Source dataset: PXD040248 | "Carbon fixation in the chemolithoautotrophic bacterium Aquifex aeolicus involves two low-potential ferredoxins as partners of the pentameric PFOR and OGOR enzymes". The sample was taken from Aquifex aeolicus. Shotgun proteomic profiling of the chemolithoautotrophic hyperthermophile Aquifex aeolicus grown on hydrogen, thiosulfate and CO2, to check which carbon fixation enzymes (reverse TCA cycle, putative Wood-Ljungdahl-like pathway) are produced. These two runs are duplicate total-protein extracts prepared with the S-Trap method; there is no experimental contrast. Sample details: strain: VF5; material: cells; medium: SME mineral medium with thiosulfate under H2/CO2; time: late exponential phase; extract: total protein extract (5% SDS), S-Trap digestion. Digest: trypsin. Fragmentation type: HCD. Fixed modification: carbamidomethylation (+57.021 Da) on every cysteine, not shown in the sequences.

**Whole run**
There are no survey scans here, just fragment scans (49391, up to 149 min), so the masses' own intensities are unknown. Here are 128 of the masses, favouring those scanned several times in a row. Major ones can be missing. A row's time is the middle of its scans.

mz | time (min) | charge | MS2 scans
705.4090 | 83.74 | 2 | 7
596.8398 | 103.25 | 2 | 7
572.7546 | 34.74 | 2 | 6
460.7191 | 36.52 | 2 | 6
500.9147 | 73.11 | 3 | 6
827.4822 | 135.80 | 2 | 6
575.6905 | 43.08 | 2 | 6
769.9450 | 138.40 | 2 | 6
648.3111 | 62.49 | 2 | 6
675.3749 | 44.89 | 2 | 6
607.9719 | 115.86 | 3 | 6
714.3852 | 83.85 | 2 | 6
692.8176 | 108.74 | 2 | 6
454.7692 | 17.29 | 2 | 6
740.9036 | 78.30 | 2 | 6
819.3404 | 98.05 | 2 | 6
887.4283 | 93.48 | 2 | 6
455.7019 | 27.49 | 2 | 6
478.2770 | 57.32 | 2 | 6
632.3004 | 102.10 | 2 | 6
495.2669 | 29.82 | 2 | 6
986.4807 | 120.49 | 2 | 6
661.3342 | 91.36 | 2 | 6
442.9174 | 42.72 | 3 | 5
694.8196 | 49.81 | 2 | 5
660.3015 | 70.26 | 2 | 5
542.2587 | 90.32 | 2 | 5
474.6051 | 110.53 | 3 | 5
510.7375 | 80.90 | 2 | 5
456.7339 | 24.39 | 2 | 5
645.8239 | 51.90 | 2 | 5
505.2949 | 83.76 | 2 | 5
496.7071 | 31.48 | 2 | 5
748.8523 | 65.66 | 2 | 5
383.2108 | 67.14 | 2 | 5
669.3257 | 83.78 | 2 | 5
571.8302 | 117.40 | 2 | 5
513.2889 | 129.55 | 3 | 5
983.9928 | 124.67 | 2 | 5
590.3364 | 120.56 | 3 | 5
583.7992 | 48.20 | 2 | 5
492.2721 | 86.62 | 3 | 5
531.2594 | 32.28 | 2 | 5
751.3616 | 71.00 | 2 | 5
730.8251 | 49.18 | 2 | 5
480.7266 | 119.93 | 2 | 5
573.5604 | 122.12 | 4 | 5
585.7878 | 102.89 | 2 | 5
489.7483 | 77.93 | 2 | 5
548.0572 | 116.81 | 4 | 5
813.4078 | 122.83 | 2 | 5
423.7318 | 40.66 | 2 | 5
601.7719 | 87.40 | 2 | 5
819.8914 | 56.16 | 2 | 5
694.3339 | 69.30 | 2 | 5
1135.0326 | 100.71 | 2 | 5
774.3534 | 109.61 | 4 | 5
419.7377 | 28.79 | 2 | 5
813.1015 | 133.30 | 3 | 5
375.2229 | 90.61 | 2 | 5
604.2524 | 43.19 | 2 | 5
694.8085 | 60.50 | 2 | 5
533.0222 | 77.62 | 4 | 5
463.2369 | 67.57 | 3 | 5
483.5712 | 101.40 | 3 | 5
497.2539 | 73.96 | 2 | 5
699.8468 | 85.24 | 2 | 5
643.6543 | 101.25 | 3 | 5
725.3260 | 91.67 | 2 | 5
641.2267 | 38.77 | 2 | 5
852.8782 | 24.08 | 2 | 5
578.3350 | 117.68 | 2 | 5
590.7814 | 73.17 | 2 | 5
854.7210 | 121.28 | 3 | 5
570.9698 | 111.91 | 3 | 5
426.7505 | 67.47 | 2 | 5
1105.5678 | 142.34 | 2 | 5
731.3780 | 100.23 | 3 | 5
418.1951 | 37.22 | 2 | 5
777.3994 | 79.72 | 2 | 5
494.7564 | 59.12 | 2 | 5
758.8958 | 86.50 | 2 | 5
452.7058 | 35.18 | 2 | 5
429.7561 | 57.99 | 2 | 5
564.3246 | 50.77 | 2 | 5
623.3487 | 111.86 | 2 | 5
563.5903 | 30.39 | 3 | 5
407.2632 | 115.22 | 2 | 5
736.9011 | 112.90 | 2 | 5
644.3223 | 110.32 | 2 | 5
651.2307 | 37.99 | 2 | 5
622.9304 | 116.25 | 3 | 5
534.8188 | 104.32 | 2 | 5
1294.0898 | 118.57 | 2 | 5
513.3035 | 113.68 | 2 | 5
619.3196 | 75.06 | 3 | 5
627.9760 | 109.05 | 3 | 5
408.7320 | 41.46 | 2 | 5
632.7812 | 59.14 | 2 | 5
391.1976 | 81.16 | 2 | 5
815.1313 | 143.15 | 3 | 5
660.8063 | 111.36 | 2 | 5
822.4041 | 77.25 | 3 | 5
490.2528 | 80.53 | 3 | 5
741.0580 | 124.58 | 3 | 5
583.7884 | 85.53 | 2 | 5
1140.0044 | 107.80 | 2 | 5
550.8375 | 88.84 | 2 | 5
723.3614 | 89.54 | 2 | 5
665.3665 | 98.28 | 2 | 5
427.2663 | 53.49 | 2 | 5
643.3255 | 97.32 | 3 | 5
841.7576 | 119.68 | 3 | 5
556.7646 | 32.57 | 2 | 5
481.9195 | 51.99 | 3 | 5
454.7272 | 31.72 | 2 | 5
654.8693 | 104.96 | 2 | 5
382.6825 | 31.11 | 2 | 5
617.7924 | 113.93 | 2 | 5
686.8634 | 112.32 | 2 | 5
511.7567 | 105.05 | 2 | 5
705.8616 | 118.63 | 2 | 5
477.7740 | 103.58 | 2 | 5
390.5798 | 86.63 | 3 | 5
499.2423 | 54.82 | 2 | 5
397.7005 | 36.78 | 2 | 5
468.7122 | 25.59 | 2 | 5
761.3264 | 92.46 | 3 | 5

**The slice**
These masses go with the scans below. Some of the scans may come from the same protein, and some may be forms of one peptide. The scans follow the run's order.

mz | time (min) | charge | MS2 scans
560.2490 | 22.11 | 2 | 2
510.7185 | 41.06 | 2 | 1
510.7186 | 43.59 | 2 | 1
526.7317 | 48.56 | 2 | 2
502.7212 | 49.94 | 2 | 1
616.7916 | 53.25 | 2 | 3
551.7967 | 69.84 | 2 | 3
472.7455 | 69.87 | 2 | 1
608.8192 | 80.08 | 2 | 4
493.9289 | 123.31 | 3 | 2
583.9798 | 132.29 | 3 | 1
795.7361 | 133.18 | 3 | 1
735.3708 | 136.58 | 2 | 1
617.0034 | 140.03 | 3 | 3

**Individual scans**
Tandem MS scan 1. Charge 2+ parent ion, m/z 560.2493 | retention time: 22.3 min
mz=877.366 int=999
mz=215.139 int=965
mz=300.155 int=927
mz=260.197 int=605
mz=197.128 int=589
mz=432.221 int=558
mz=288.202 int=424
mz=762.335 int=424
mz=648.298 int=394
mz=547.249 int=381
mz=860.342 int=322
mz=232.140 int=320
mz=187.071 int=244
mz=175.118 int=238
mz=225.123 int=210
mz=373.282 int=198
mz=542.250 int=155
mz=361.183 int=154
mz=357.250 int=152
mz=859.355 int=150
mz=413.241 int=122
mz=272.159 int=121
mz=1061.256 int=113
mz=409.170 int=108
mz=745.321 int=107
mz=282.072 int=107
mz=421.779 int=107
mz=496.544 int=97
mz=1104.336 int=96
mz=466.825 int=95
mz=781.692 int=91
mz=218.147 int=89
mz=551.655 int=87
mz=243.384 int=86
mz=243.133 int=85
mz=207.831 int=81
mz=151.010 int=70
Candidates:
* EIDNTDAEGR: 99%
Peak annotations: 877.366 = y8 | 215.139 = a2 | 432.221 = y4 | 762.335 = y7 | 648.298 = y6 | 547.249 = y5 | 860.342 = y8-NH3 | 232.140 = y2 | 187.071 = int(DA) | 175.118 = y1 | 225.123 = b2-H2O | 361.183 = y3 | 859.355 = y8-H2O | 745.321 = y7-NH3 | 243.133 = b2

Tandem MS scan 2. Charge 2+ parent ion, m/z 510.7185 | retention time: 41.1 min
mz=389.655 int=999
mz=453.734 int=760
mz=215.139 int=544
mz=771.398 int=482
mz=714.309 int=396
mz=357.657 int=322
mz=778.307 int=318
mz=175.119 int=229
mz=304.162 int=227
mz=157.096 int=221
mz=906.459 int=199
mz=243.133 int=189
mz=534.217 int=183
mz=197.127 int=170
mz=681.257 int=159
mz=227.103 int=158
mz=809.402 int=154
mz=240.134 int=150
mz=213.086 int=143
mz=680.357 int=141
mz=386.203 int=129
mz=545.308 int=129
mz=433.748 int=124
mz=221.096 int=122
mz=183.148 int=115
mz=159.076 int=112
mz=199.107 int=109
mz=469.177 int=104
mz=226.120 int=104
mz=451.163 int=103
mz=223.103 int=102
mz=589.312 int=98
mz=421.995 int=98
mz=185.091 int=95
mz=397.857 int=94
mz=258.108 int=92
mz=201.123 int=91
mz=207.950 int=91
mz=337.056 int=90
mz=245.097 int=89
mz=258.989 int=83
Candidates:
* ELPM(ox)DDER: 99%
Peak annotations: 389.655 = y6++ | 215.139 = a2 | 714.309 = y6-CH4SO | 357.657 = y6-CH4SO++ | 778.307 = y6 | 175.119 = y1 | 304.162 = y2 | 243.133 = b2 | 534.217 = y4 | 681.257 = y5

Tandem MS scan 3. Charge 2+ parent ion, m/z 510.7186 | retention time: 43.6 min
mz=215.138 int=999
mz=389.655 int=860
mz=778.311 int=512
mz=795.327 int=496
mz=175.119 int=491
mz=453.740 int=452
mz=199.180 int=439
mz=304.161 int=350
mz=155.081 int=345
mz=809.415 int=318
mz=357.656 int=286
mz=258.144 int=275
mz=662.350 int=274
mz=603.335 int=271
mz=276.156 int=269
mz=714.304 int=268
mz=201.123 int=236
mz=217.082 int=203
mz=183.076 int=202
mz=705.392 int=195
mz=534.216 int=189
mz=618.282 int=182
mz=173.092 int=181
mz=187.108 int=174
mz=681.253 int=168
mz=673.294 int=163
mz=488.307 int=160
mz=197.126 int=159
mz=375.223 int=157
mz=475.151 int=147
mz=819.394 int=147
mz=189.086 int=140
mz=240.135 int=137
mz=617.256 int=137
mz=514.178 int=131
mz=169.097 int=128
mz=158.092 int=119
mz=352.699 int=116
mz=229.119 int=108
The same precursor as scan 2, but 3 min later. Shared peaks include scan 2's y1, y2, y4, y5, y6 and y6++.
Candidates:
* ELPM(ox)DDER: 99%
Peak annotations: 215.138 = a2 | 389.655 = y6++ | 778.311 = y6 | 175.119 = y1 | 304.161 = y2 | 357.656 = y6-CH4SO++ | 714.304 = y6-CH4SO | 534.216 = y4 | 681.253 = y5 | 475.151 = int(PM(ox)DD) | 617.256 = y5-CH4SO | 158.092 = y1-NH3

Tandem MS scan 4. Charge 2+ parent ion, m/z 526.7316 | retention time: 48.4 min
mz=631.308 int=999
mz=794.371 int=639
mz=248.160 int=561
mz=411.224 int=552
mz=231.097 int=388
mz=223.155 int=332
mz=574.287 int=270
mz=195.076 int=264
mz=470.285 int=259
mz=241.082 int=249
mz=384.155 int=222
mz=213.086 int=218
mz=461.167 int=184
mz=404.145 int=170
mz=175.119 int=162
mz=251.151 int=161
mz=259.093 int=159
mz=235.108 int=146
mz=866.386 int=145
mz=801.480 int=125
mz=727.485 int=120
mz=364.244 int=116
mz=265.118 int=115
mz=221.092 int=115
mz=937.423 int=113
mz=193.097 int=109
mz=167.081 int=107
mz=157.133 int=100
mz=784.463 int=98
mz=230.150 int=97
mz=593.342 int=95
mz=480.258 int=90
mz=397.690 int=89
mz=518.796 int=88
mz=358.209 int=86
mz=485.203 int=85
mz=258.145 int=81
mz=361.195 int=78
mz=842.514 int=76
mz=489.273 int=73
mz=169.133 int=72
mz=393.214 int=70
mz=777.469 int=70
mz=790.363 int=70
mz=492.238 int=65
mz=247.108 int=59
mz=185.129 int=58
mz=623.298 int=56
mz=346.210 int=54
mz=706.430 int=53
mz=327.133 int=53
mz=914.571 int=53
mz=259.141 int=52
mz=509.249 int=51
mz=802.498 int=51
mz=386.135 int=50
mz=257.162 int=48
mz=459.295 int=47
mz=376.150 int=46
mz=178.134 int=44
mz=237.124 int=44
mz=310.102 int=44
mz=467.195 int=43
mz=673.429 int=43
Candidates:
* EEYGYYTK: 99%
Peak annotations: 631.308 = y5 | 794.371 = y6 | 248.160 = y2 | 411.224 = y3 | 231.097 = a2 | 574.287 = y4 | 241.082 = b2-H2O | 384.155 = int(YGY) | 461.167 = b4-H2O | 404.145 = b3-H2O | 259.093 = b2 | 265.118 = int(YT) | 221.092 = int(YG) | 193.097 = int(YG-CO) | 230.150 = y2-H2O | 397.690 = y6++ | 485.203 = int(GYYT) | 393.214 = y3-H2O | 247.108 = int(YT-H2O) | 327.133 = int(YY) | 237.124 = int(YT-CO)

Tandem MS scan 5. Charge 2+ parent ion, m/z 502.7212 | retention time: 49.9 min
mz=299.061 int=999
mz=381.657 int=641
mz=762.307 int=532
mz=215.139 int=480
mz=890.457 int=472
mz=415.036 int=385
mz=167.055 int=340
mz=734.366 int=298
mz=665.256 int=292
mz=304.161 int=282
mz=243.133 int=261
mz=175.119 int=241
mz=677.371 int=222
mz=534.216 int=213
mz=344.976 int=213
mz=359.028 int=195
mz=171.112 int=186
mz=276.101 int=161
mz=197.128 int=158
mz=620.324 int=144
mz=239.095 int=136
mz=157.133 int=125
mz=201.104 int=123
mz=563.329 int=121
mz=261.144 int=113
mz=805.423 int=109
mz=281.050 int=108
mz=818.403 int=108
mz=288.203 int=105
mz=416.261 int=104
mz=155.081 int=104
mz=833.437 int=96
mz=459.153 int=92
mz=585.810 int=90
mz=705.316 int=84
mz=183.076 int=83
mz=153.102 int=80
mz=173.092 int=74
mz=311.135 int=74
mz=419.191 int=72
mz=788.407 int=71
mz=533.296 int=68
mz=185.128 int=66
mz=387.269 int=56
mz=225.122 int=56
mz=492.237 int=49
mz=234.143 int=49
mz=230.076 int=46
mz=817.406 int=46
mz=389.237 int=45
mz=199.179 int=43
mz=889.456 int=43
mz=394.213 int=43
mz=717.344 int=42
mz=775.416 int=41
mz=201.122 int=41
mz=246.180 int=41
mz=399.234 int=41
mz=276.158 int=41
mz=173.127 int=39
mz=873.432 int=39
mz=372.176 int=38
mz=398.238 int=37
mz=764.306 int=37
Against scan 2, the neutral mass is about 15.99 Da lighter. The peaks in common include scan 2's b2, y1, y2 and y4. Shifted by that mass, divided by the ion's charge: that scan's y5 to 665.256, y6 to 762.307, y6++ to 381.657.
Candidates:
* ELPMDDER: 99%
Peak annotations: 381.657 = y6++ | 762.307 = y6 | 215.139 = a2 | 665.256 = y5 | 304.161 = y2 | 243.133 = b2 | 175.119 = y1 | 534.216 = y4 | 459.153 = int(PMDD) | 419.191 = y3 | 225.122 = b2-H2O

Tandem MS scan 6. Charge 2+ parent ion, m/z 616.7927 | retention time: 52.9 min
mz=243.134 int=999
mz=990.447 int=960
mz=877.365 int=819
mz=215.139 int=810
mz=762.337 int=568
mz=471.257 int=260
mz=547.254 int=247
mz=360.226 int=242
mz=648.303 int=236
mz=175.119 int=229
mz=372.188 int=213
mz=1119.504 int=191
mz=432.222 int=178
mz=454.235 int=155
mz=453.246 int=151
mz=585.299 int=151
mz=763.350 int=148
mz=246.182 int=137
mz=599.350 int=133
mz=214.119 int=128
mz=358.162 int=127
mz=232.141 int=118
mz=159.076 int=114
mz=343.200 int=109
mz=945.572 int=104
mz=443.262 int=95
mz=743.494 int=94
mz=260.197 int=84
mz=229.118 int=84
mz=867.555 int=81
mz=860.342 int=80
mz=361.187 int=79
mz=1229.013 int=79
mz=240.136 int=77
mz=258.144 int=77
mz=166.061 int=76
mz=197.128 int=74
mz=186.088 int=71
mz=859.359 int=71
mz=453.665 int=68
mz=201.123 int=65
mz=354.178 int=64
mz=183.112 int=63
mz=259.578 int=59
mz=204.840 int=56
Against scan 1, this peptide measures about 113.09 Da heavier. Recurring here: that scan's y1, y2, y3, y4, y5, y6, y7 and y8.
Candidates:
* IEIDNTDAEGR: 99%
Peak annotations: 243.134 = b2 | 990.447 = y9 | 877.365 = y8 | 215.139 = a2 | 762.337 = y7 | 547.254 = y5 | 648.303 = y6 | 175.119 = y1 | 1119.504 = y10 | 432.222 = y4 | 585.299 = b5 | 358.162 = int(EID) | 232.141 = y2 | 229.118 = int(ID) | 860.342 = y8-NH3 | 361.187 = y3 | 859.359 = y8-H2O | 201.123 = int(ID-CO)

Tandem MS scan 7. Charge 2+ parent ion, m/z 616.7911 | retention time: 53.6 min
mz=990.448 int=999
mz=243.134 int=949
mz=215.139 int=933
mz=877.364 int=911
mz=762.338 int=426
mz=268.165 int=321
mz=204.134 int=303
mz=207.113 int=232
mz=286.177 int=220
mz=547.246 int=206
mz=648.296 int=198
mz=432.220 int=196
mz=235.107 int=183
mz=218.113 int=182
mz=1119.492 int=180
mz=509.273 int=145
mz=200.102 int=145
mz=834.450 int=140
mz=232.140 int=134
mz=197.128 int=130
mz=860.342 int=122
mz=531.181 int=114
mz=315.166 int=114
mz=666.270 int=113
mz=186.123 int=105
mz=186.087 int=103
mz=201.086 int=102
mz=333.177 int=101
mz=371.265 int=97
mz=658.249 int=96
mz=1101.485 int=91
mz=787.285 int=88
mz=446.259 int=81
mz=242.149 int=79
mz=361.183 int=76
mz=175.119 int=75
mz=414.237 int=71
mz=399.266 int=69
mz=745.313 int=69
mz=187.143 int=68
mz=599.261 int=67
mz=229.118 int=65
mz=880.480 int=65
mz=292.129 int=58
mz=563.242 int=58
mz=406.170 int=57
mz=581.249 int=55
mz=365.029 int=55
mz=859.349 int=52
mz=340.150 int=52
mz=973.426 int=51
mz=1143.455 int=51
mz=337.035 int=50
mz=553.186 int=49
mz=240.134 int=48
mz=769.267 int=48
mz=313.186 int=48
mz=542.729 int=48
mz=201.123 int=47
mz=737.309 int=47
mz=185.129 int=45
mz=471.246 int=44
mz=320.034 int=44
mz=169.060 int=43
The same precursor as scan 6. The peaks in common include that scan's y3, y4, y5, y6, y7, y8, y9 and y10.
Candidates:
* IEIDNTDAEGR: 99%
Peak annotations: 990.448 = y9 | 243.134 = b2 | 215.139 = a2 | 877.364 = y8 | 762.338 = y7 | 547.246 = y5 | 648.296 = y6 | 432.220 = y4 | 1119.492 = y10 | 232.140 = y2 | 860.342 = y8-NH3 | 201.086 = int(AE) | 1101.485 = y10-H2O | 361.183 = y3 | 175.119 = y1 | 745.313 = y7-NH3 | 229.118 = int(ID) | 859.349 = y8-H2O | 973.426 = y9-NH3 | 201.123 = int(ID-CO) | 471.246 = b4

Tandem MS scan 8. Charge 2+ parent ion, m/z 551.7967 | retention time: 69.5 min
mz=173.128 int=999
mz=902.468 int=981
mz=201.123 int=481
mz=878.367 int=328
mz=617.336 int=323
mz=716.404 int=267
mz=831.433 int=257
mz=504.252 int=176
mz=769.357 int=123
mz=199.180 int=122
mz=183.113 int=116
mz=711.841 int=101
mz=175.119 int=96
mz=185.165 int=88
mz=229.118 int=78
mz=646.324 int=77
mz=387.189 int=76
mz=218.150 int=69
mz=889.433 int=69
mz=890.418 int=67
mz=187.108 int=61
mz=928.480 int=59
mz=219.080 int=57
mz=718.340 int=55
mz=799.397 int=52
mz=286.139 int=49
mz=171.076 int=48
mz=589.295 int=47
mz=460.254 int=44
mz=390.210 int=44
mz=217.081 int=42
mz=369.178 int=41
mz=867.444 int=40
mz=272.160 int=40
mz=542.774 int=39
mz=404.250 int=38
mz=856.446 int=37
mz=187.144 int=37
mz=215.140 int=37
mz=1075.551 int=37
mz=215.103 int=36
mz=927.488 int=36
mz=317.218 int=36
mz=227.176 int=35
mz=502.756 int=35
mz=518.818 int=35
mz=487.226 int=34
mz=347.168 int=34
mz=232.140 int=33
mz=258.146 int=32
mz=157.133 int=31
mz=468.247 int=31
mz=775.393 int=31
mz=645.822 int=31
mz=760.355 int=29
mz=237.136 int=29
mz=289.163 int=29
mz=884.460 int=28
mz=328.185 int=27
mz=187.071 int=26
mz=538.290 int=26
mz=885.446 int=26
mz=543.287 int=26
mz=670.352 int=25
Candidates:
* TVADVLNTGGR: 99%
Peak annotations: 173.128 = a2 | 902.468 = y9 | 201.123 = b2 | 617.336 = y6 | 716.404 = y7 | 831.433 = y8 | 504.252 = y5 | 183.113 = b2-H2O | 175.119 = y1 | 387.189 = b4 | 187.108 = int(DV-CO) | 928.480 = b10 | 286.139 = int(VAD) | 390.210 = y4 | 369.178 = b4-H2O | 272.160 = b3 | 215.103 = int(DV) | 487.226 = y5-NH3 | 232.140 = y2 | 468.247 = b5-H2O | 289.163 = y3 | 884.460 = y9-H2O | 328.185 = int(DVL) | 187.071 = int(AD) | 885.446 = y9-NH3 | 543.287 = precursor-NH3++

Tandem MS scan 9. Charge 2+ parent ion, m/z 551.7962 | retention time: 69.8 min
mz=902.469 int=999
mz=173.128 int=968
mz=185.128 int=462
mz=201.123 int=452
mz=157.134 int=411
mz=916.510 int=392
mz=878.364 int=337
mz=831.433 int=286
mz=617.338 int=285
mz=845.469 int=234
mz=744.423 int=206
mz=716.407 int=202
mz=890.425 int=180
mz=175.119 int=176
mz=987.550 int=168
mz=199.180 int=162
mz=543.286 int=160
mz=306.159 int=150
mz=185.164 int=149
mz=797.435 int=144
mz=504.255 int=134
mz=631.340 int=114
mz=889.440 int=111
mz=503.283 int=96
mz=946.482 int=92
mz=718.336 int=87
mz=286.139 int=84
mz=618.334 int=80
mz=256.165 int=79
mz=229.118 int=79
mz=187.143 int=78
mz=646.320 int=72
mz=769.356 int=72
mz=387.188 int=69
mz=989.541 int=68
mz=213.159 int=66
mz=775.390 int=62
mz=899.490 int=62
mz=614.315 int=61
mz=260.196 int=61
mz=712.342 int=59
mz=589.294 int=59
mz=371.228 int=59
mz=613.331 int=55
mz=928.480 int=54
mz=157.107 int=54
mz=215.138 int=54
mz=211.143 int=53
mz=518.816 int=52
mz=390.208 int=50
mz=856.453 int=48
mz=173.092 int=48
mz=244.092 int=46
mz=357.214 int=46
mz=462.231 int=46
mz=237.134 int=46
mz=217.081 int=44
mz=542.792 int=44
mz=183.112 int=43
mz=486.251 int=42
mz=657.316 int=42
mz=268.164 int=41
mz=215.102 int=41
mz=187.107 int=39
Same precursor as scan 8 and at about the same time. Recurring here: that scan's b10, y1, y4, y5, y6, y7, y8 and y9.
Candidates:
* TVADVLNTGGR: 99%
Peak annotations: 902.469 = y9 | 173.128 = a2 | 201.123 = b2 | 831.433 = y8 | 617.338 = y6 | 716.407 = y7 | 175.119 = y1 | 543.286 = precursor-NH3++ | 185.164 = int(VL-CO) | 504.255 = y5 | 286.139 = int(VAD) | 387.188 = b4 | 213.159 = int(VL) | 928.480 = b10 | 157.107 = y1-H2O | 390.208 = y4 | 542.792 = precursor-H2O++ | 183.112 = b2-H2O | 486.251 = b5 | 215.102 = int(DV) | 187.107 = int(DV-CO)

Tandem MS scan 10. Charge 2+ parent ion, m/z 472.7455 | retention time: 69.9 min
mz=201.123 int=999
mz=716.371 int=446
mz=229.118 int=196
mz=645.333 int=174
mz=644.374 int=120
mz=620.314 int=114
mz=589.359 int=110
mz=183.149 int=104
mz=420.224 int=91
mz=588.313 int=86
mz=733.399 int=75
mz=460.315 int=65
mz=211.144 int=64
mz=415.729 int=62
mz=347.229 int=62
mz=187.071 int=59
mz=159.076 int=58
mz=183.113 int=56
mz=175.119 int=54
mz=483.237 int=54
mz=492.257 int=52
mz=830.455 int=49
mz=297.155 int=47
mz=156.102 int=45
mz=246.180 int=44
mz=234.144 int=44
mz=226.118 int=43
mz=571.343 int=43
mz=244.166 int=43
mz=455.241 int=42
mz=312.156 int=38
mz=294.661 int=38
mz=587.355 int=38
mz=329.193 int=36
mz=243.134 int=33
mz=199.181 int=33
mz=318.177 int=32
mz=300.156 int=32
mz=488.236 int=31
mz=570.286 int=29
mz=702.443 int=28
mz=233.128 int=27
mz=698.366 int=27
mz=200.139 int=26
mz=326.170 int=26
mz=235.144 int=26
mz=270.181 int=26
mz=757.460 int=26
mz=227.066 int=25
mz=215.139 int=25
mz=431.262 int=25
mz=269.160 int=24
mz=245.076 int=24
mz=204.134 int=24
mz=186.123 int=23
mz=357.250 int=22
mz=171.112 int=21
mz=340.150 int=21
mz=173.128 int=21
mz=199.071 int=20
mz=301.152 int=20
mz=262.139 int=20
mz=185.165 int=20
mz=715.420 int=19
Candidates:
* DIAGPAWSK: 98%
Peak annotations: 201.123 = a2 | 716.371 = y7 | 229.118 = b2 | 645.333 = y6 | 420.224 = y3 | 588.313 = y5 | 297.155 = int(AGPA) | 234.144 = y2 | 226.118 = int(AGP) | 294.661 = y5++ | 300.156 = b3 | 698.366 = y7-H2O

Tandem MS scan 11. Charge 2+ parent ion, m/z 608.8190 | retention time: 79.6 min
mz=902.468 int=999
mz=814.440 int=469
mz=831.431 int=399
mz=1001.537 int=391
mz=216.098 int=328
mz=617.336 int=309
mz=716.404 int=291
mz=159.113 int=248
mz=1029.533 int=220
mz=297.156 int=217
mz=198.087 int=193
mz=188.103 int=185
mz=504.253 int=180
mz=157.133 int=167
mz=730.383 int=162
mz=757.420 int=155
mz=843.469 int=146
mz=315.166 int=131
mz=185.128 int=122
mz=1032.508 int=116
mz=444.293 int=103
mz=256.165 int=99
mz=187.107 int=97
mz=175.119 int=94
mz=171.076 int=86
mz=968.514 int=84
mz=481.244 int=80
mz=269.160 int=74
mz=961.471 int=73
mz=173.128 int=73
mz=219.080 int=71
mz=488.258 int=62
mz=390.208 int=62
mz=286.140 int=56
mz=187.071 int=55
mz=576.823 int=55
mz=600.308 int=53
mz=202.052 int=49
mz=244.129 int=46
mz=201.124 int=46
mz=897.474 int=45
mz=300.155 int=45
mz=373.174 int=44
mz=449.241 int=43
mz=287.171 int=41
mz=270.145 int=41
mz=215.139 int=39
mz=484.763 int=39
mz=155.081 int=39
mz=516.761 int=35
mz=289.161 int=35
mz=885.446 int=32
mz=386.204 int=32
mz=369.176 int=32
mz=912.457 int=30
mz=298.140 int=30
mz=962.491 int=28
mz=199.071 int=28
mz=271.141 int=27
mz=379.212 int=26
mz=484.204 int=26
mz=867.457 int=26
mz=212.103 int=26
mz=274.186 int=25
Compared with scan 8, the neutral mass is about 114.04 Da heavier. Recurring here: that scan's y1, y3, y4, y5, y6, y7, y8 and y9. Moved by the same mass: scan 8's b2 to 315.166 (b3 here), b3 to 386.204 (b4 here).
Candidates:
* NTVADVLNTGGR: 99%
Peak annotations: 902.468 = y9 | 831.431 = y8 | 1001.537 = y10 | 216.098 = b2 | 617.336 = y6 | 716.404 = y7 | 297.156 = b3-H2O | 198.087 = b2-H2O | 188.103 = a2 | 504.253 = y5 | 315.166 = b3 | 175.119 = y1 | 173.128 = int(TV-CO) | 390.208 = y4 | 286.140 = int(VAD) | 187.071 = int(AD) | 201.124 = int(TV) | 287.171 = a3 | 289.161 = y3 | 885.446 = y9-NH3 | 386.204 = b4 | 369.176 = b4-NH3 | 298.140 = b3-NH3 | 199.071 = b2-NH3 | 484.204 = b5-NH3
Probably co-isolated: SVGELLENQAR, charge 2, m/z 608.32; its peaks: 187.107 = b2 | 244.129 = b3 | 373.174 = b4 | 488.258 = y4 | 730.383 = y6 | 843.469 = y7 | 1029.533 = y9

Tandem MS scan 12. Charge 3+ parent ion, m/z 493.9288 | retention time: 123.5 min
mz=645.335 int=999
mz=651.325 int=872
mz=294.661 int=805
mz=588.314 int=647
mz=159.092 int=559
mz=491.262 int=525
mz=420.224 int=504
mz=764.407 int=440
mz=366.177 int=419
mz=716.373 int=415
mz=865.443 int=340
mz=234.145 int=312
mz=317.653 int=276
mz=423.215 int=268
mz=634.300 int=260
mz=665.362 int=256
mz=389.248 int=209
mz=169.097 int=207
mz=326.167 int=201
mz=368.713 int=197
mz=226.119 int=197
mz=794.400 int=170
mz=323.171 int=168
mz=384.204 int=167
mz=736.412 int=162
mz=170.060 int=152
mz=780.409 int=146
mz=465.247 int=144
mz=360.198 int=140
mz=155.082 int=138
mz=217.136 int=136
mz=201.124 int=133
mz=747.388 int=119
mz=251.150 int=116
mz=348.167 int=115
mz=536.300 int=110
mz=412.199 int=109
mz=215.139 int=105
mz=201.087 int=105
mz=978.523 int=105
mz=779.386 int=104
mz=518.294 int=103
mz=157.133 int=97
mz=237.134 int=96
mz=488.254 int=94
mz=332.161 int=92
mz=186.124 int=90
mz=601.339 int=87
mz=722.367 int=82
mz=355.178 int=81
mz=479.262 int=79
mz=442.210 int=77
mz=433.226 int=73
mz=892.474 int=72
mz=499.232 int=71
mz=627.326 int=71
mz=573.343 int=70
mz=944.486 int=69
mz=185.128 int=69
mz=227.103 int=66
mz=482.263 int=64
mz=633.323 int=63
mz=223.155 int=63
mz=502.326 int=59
Relative to scan 10, the neutral mass is about 535.29 Da heavier. Shared peaks include that scan's y2, y3, y5, y5++, y6 and y7. Moved by the same mass: scan 10's b2 to 764.407 (b6 here).
Candidates:
* WVHLDIAGPAWSK: 99%
Peak annotations: 645.335 = y6 | 651.325 = b5 | 294.661 = y5++ | 588.314 = y5 | 159.092 = imm W | 491.262 = y4 | 420.224 = y3 | 764.407 = b6 | 366.177 = int(HLD) | 716.373 = y7 | 234.145 = y2 | 423.215 = b3 | 169.097 = int(PA) | 326.167 = b5++ | 226.119 = int(AGP) | 323.171 = y6++ | 736.412 = a6 | 465.247 = int(VHLD) | 155.082 = int(GP) | 251.150 = int(HL) | 536.300 = b4 | 412.199 = int(GPAW) | 157.133 = int(IA-CO) | 237.134 = int(VH) | 488.254 = precursor-NH3+++ | 355.178 = int(PAW) | 479.262 = int(HLDI) | 442.210 = int(PAWS) | 892.474 = b8 | 627.326 = y6-H2O | 944.486 = y9 | 185.128 = int(IA) | 223.155 = int(HL-CO)
Probably co-isolated: IKPAYYEMLAEFEGGKK, charge 4, m/z 494.26; its peaks: 389.248 = y4 | 518.294 = y5 | 573.343 = b5 | 665.362 = y6 | 794.400 = y7 | 865.443 = b7 | 978.523 = y9

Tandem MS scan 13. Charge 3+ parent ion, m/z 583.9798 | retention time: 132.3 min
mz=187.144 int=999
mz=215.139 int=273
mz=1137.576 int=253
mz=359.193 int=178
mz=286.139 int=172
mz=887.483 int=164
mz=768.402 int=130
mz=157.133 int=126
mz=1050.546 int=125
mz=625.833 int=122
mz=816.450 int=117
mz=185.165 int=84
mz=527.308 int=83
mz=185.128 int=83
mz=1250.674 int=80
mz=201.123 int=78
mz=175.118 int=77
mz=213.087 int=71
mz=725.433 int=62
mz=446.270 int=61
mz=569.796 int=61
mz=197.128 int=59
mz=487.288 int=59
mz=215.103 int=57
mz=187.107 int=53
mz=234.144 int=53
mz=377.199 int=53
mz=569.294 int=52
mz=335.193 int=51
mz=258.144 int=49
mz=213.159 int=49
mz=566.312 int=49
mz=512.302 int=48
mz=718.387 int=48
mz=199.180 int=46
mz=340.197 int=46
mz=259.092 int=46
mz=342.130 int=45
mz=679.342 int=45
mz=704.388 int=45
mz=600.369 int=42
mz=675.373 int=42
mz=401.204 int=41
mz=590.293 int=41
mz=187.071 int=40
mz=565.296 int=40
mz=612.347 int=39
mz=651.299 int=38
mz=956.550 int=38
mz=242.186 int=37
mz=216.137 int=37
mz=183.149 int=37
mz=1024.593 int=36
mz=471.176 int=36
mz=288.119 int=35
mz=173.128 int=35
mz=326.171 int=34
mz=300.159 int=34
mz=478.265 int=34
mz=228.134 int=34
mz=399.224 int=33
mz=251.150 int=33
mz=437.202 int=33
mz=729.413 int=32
Candidates:
* TLADVLSYASELKPDK: 99%
Peak annotations: 187.144 = a2 | 215.139 = b2 | 1137.576 = y10 | 359.193 = y3 | 286.139 = int(ADV) | 887.483 = y8 | 768.402 = y14++ | 157.133 = int(LA-CO) | 1050.546 = y9 | 625.833 = y11++ | 816.450 = y7 | 185.165 = int(VL-CO) | 185.128 = int(LA) | 1250.674 = y11 | 201.123 = int(LS) | 213.087 = int(PD) | 569.796 = y10++ M+1 | 197.128 = b2-H2O | 487.288 = y4 | 215.103 = int(DV) | 187.107 = int(DV-CO) | 569.294 = y10++ | 213.159 = int(VL) | 600.369 = y5 | 675.373 = y12++ | 401.204 = b4 | 187.071 = int(AD) | 242.186 = int(LK) | 288.119 = int(ASE) | 173.128 = int(LS-CO) | 399.224 = int(LADV) | 729.413 = y6

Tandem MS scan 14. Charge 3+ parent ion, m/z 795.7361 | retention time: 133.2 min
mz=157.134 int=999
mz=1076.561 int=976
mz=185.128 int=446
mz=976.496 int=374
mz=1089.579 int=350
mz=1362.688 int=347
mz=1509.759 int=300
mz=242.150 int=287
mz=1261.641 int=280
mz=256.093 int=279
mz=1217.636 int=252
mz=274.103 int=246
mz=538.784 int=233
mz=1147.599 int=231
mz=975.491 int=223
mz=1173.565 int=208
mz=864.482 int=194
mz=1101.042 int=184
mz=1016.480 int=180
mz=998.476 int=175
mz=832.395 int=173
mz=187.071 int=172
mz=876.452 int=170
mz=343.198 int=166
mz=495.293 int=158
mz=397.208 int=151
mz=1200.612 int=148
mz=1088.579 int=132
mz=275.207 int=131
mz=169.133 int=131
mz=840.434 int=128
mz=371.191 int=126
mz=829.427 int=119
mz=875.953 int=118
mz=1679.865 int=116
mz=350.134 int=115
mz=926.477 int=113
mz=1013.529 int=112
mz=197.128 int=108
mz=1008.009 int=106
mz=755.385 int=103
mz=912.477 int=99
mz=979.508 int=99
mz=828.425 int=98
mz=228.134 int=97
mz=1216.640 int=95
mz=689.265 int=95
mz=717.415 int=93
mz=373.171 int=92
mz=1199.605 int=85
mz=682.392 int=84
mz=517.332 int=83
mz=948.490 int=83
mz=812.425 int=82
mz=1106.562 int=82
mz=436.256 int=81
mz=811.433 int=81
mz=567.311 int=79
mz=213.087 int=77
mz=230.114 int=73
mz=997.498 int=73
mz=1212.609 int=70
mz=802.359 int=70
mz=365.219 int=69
Candidates:
* ALGEYTAGLFTNAPDFAEEIKK: 99%
Peak annotations: 157.134 = a2 | 1076.561 = y9 | 185.128 = b2 | 1362.688 = y12 | 1509.759 = y13 | 242.150 = b3 | 1261.641 = y11 | 538.784 = y9++ | 1147.599 = y10 | 864.482 = y7 | 1101.042 = y20++ | 187.071 = int(GE) | 876.452 = b9 | 343.198 = a4 | 275.207 = y2 | 840.434 = y15++ | 371.191 = b4 | 875.953 = y16++ | 1679.865 = y15 | 350.134 = int(GEY) | 926.477 = y17++ | 1008.009 = y18++ | 755.385 = y13++ | 979.508 = y8 | 717.415 = y6 | 517.332 = y4 | 213.087 = int(PD) | 230.114 = int(TAG)

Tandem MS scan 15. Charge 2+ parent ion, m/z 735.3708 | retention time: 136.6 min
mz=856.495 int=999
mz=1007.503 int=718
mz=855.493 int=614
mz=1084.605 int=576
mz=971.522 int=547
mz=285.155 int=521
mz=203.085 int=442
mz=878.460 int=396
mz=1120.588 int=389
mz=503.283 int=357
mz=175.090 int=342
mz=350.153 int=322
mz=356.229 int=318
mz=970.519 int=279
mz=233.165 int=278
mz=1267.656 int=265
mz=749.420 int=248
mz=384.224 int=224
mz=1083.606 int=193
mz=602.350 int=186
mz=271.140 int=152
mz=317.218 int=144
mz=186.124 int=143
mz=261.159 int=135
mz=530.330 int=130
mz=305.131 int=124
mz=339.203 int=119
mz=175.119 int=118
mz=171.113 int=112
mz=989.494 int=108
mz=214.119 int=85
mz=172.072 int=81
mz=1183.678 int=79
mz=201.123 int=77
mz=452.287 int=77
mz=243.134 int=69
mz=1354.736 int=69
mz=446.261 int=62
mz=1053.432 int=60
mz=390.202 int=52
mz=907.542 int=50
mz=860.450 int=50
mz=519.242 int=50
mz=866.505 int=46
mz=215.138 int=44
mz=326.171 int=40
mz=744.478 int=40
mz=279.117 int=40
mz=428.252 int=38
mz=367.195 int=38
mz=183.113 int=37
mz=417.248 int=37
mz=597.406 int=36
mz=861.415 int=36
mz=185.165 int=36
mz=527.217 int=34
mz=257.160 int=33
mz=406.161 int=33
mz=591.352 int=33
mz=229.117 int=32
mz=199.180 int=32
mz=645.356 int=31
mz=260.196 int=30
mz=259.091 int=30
Candidates:
* AMFLEEFVGEGIK: 99%
Peak annotations: 1007.503 = y9 | 203.085 = b2 | 878.460 = y8 | 1120.588 = y10 | 503.283 = y5 | 175.090 = a2 | 350.153 = b3 | 1267.656 = y11 | 749.420 = y7 | 602.350 = y6 | 317.218 = y3 | 989.494 = y9-H2O | 446.261 = y4 | 390.202 = int(FLE) | 860.450 = y8-H2O | 519.242 = int(FLEE) | 428.252 = y4-H2O | 406.161 = int(EEF) | 260.196 = y2

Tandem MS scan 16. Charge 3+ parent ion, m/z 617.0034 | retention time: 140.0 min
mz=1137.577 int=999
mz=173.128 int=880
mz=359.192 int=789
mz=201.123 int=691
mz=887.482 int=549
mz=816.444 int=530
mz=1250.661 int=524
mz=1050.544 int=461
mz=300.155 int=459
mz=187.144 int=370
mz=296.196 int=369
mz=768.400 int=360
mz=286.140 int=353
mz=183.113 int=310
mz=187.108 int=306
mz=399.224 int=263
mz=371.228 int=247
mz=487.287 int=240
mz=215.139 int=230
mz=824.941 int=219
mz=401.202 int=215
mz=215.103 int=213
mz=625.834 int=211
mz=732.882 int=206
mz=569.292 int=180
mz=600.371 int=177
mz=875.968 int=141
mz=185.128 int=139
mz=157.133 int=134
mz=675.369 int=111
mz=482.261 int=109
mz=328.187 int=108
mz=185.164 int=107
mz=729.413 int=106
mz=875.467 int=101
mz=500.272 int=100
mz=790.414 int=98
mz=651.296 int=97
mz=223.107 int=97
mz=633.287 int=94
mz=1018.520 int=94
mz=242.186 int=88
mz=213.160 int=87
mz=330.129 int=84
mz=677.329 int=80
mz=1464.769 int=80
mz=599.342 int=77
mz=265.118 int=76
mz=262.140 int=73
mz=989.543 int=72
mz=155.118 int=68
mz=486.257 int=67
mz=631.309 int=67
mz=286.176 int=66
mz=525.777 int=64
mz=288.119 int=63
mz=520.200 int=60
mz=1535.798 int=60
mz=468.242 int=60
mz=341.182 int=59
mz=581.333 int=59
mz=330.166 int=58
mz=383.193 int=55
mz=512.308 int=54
Compared with scan 13, this peptide measures about 99.07 Da heavier. Recurring here: that scan's y8, y9, y10, y10++, y11, y11++, y12++ and y14++. Moved by the same mass: scan 13's b4 to 500.272 (b5 here).
Candidates:
* VTLADVLSYASELKPDK: 99%
Peak annotations: 1137.577 = y10 | 173.128 = a2 | 359.192 = y3 | 201.123 = b2 | 887.482 = y8 | 816.444 = y7 | 1250.661 = y11 | 1050.544 = y9 | 300.155 = int(LAD) | 187.144 = int(TL-CO) | 296.196 = b3-H2O | 768.400 = y14++ | 286.140 = int(ADV) | 183.113 = b2-H2O | 399.224 = int(LADV) | 371.228 = int(ELK) | 487.287 = y4 | 215.139 = int(TL) | 824.941 = y15++ | 401.202 = int(TLAD) | 625.834 = y11++ | 732.882 = y13++ | 569.292 = y10++ | 600.371 = y5 | 875.968 = y16++ M+1 | 185.128 = int(LA) | 157.133 = int(LA-CO) | 675.369 = y12++ | 482.261 = b5-H2O | 328.187 = int(DVL) | 185.164 = int(VL-CO) | 729.413 = y6 | 875.467 = y16++ | 500.272 = b5 | 242.186 = int(LK) | 213.160 = int(VL) | 1464.769 = y13 | 599.342 = b6 | 262.140 = y2 | 286.176 = int(TLA) | 525.777 = y9++ | 288.119 = int(ASE) | 1535.798 = y14 | 341.182 = y3-H2O | 581.333 = b6-H2O | 330.166 = int(SEL)
Probably co-isolated: DVDLIEEIMR, charge 2, m/z 616.81; its peaks: 215.103 = b2 | 330.129 = b3 | 677.329 = y5 | 790.414 = y6 | 1018.520 = y8

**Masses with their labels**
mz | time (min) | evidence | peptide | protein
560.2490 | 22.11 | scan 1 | EIDNTDAEGR | pepA
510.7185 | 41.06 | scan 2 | ELPM(ox)DDER | pepA
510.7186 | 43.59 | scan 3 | ELPM(ox)DDER | pepA
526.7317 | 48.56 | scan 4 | EEYGYYTK | pepA
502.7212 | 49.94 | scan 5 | ELPMDDER | pepA
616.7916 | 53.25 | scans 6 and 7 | IEIDNTDAEGR | pepA
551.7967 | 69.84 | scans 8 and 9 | TVADVLNTGGR | pepA
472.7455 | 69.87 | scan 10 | DIAGPAWSK | pepA
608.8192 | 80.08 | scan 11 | NTVADVLNTGGR | pepA
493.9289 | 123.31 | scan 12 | WVHLDIAGPAWSK | pepA
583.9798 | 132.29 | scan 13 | TLADVLSYASELKPDK | pepA
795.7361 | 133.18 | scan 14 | ALGEYTAGLFTNAPDFAEEIKK | pepA
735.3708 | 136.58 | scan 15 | AMFLEEFVGEGIK | pepA
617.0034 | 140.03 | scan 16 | VTLADVLSYASELKPDK | pepA

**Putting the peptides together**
- Scans 1, 2, 3, 4, 5, 6, 7, 8, 9, 10, 11, 12, 13, 14, 15 and 16: 12 peptides of Probable cytosol aminopeptidase (pepA, O67868). These scans cover residues 333-360, 374-395, 406-413, 420-431 and 439-472 of its 493 residues.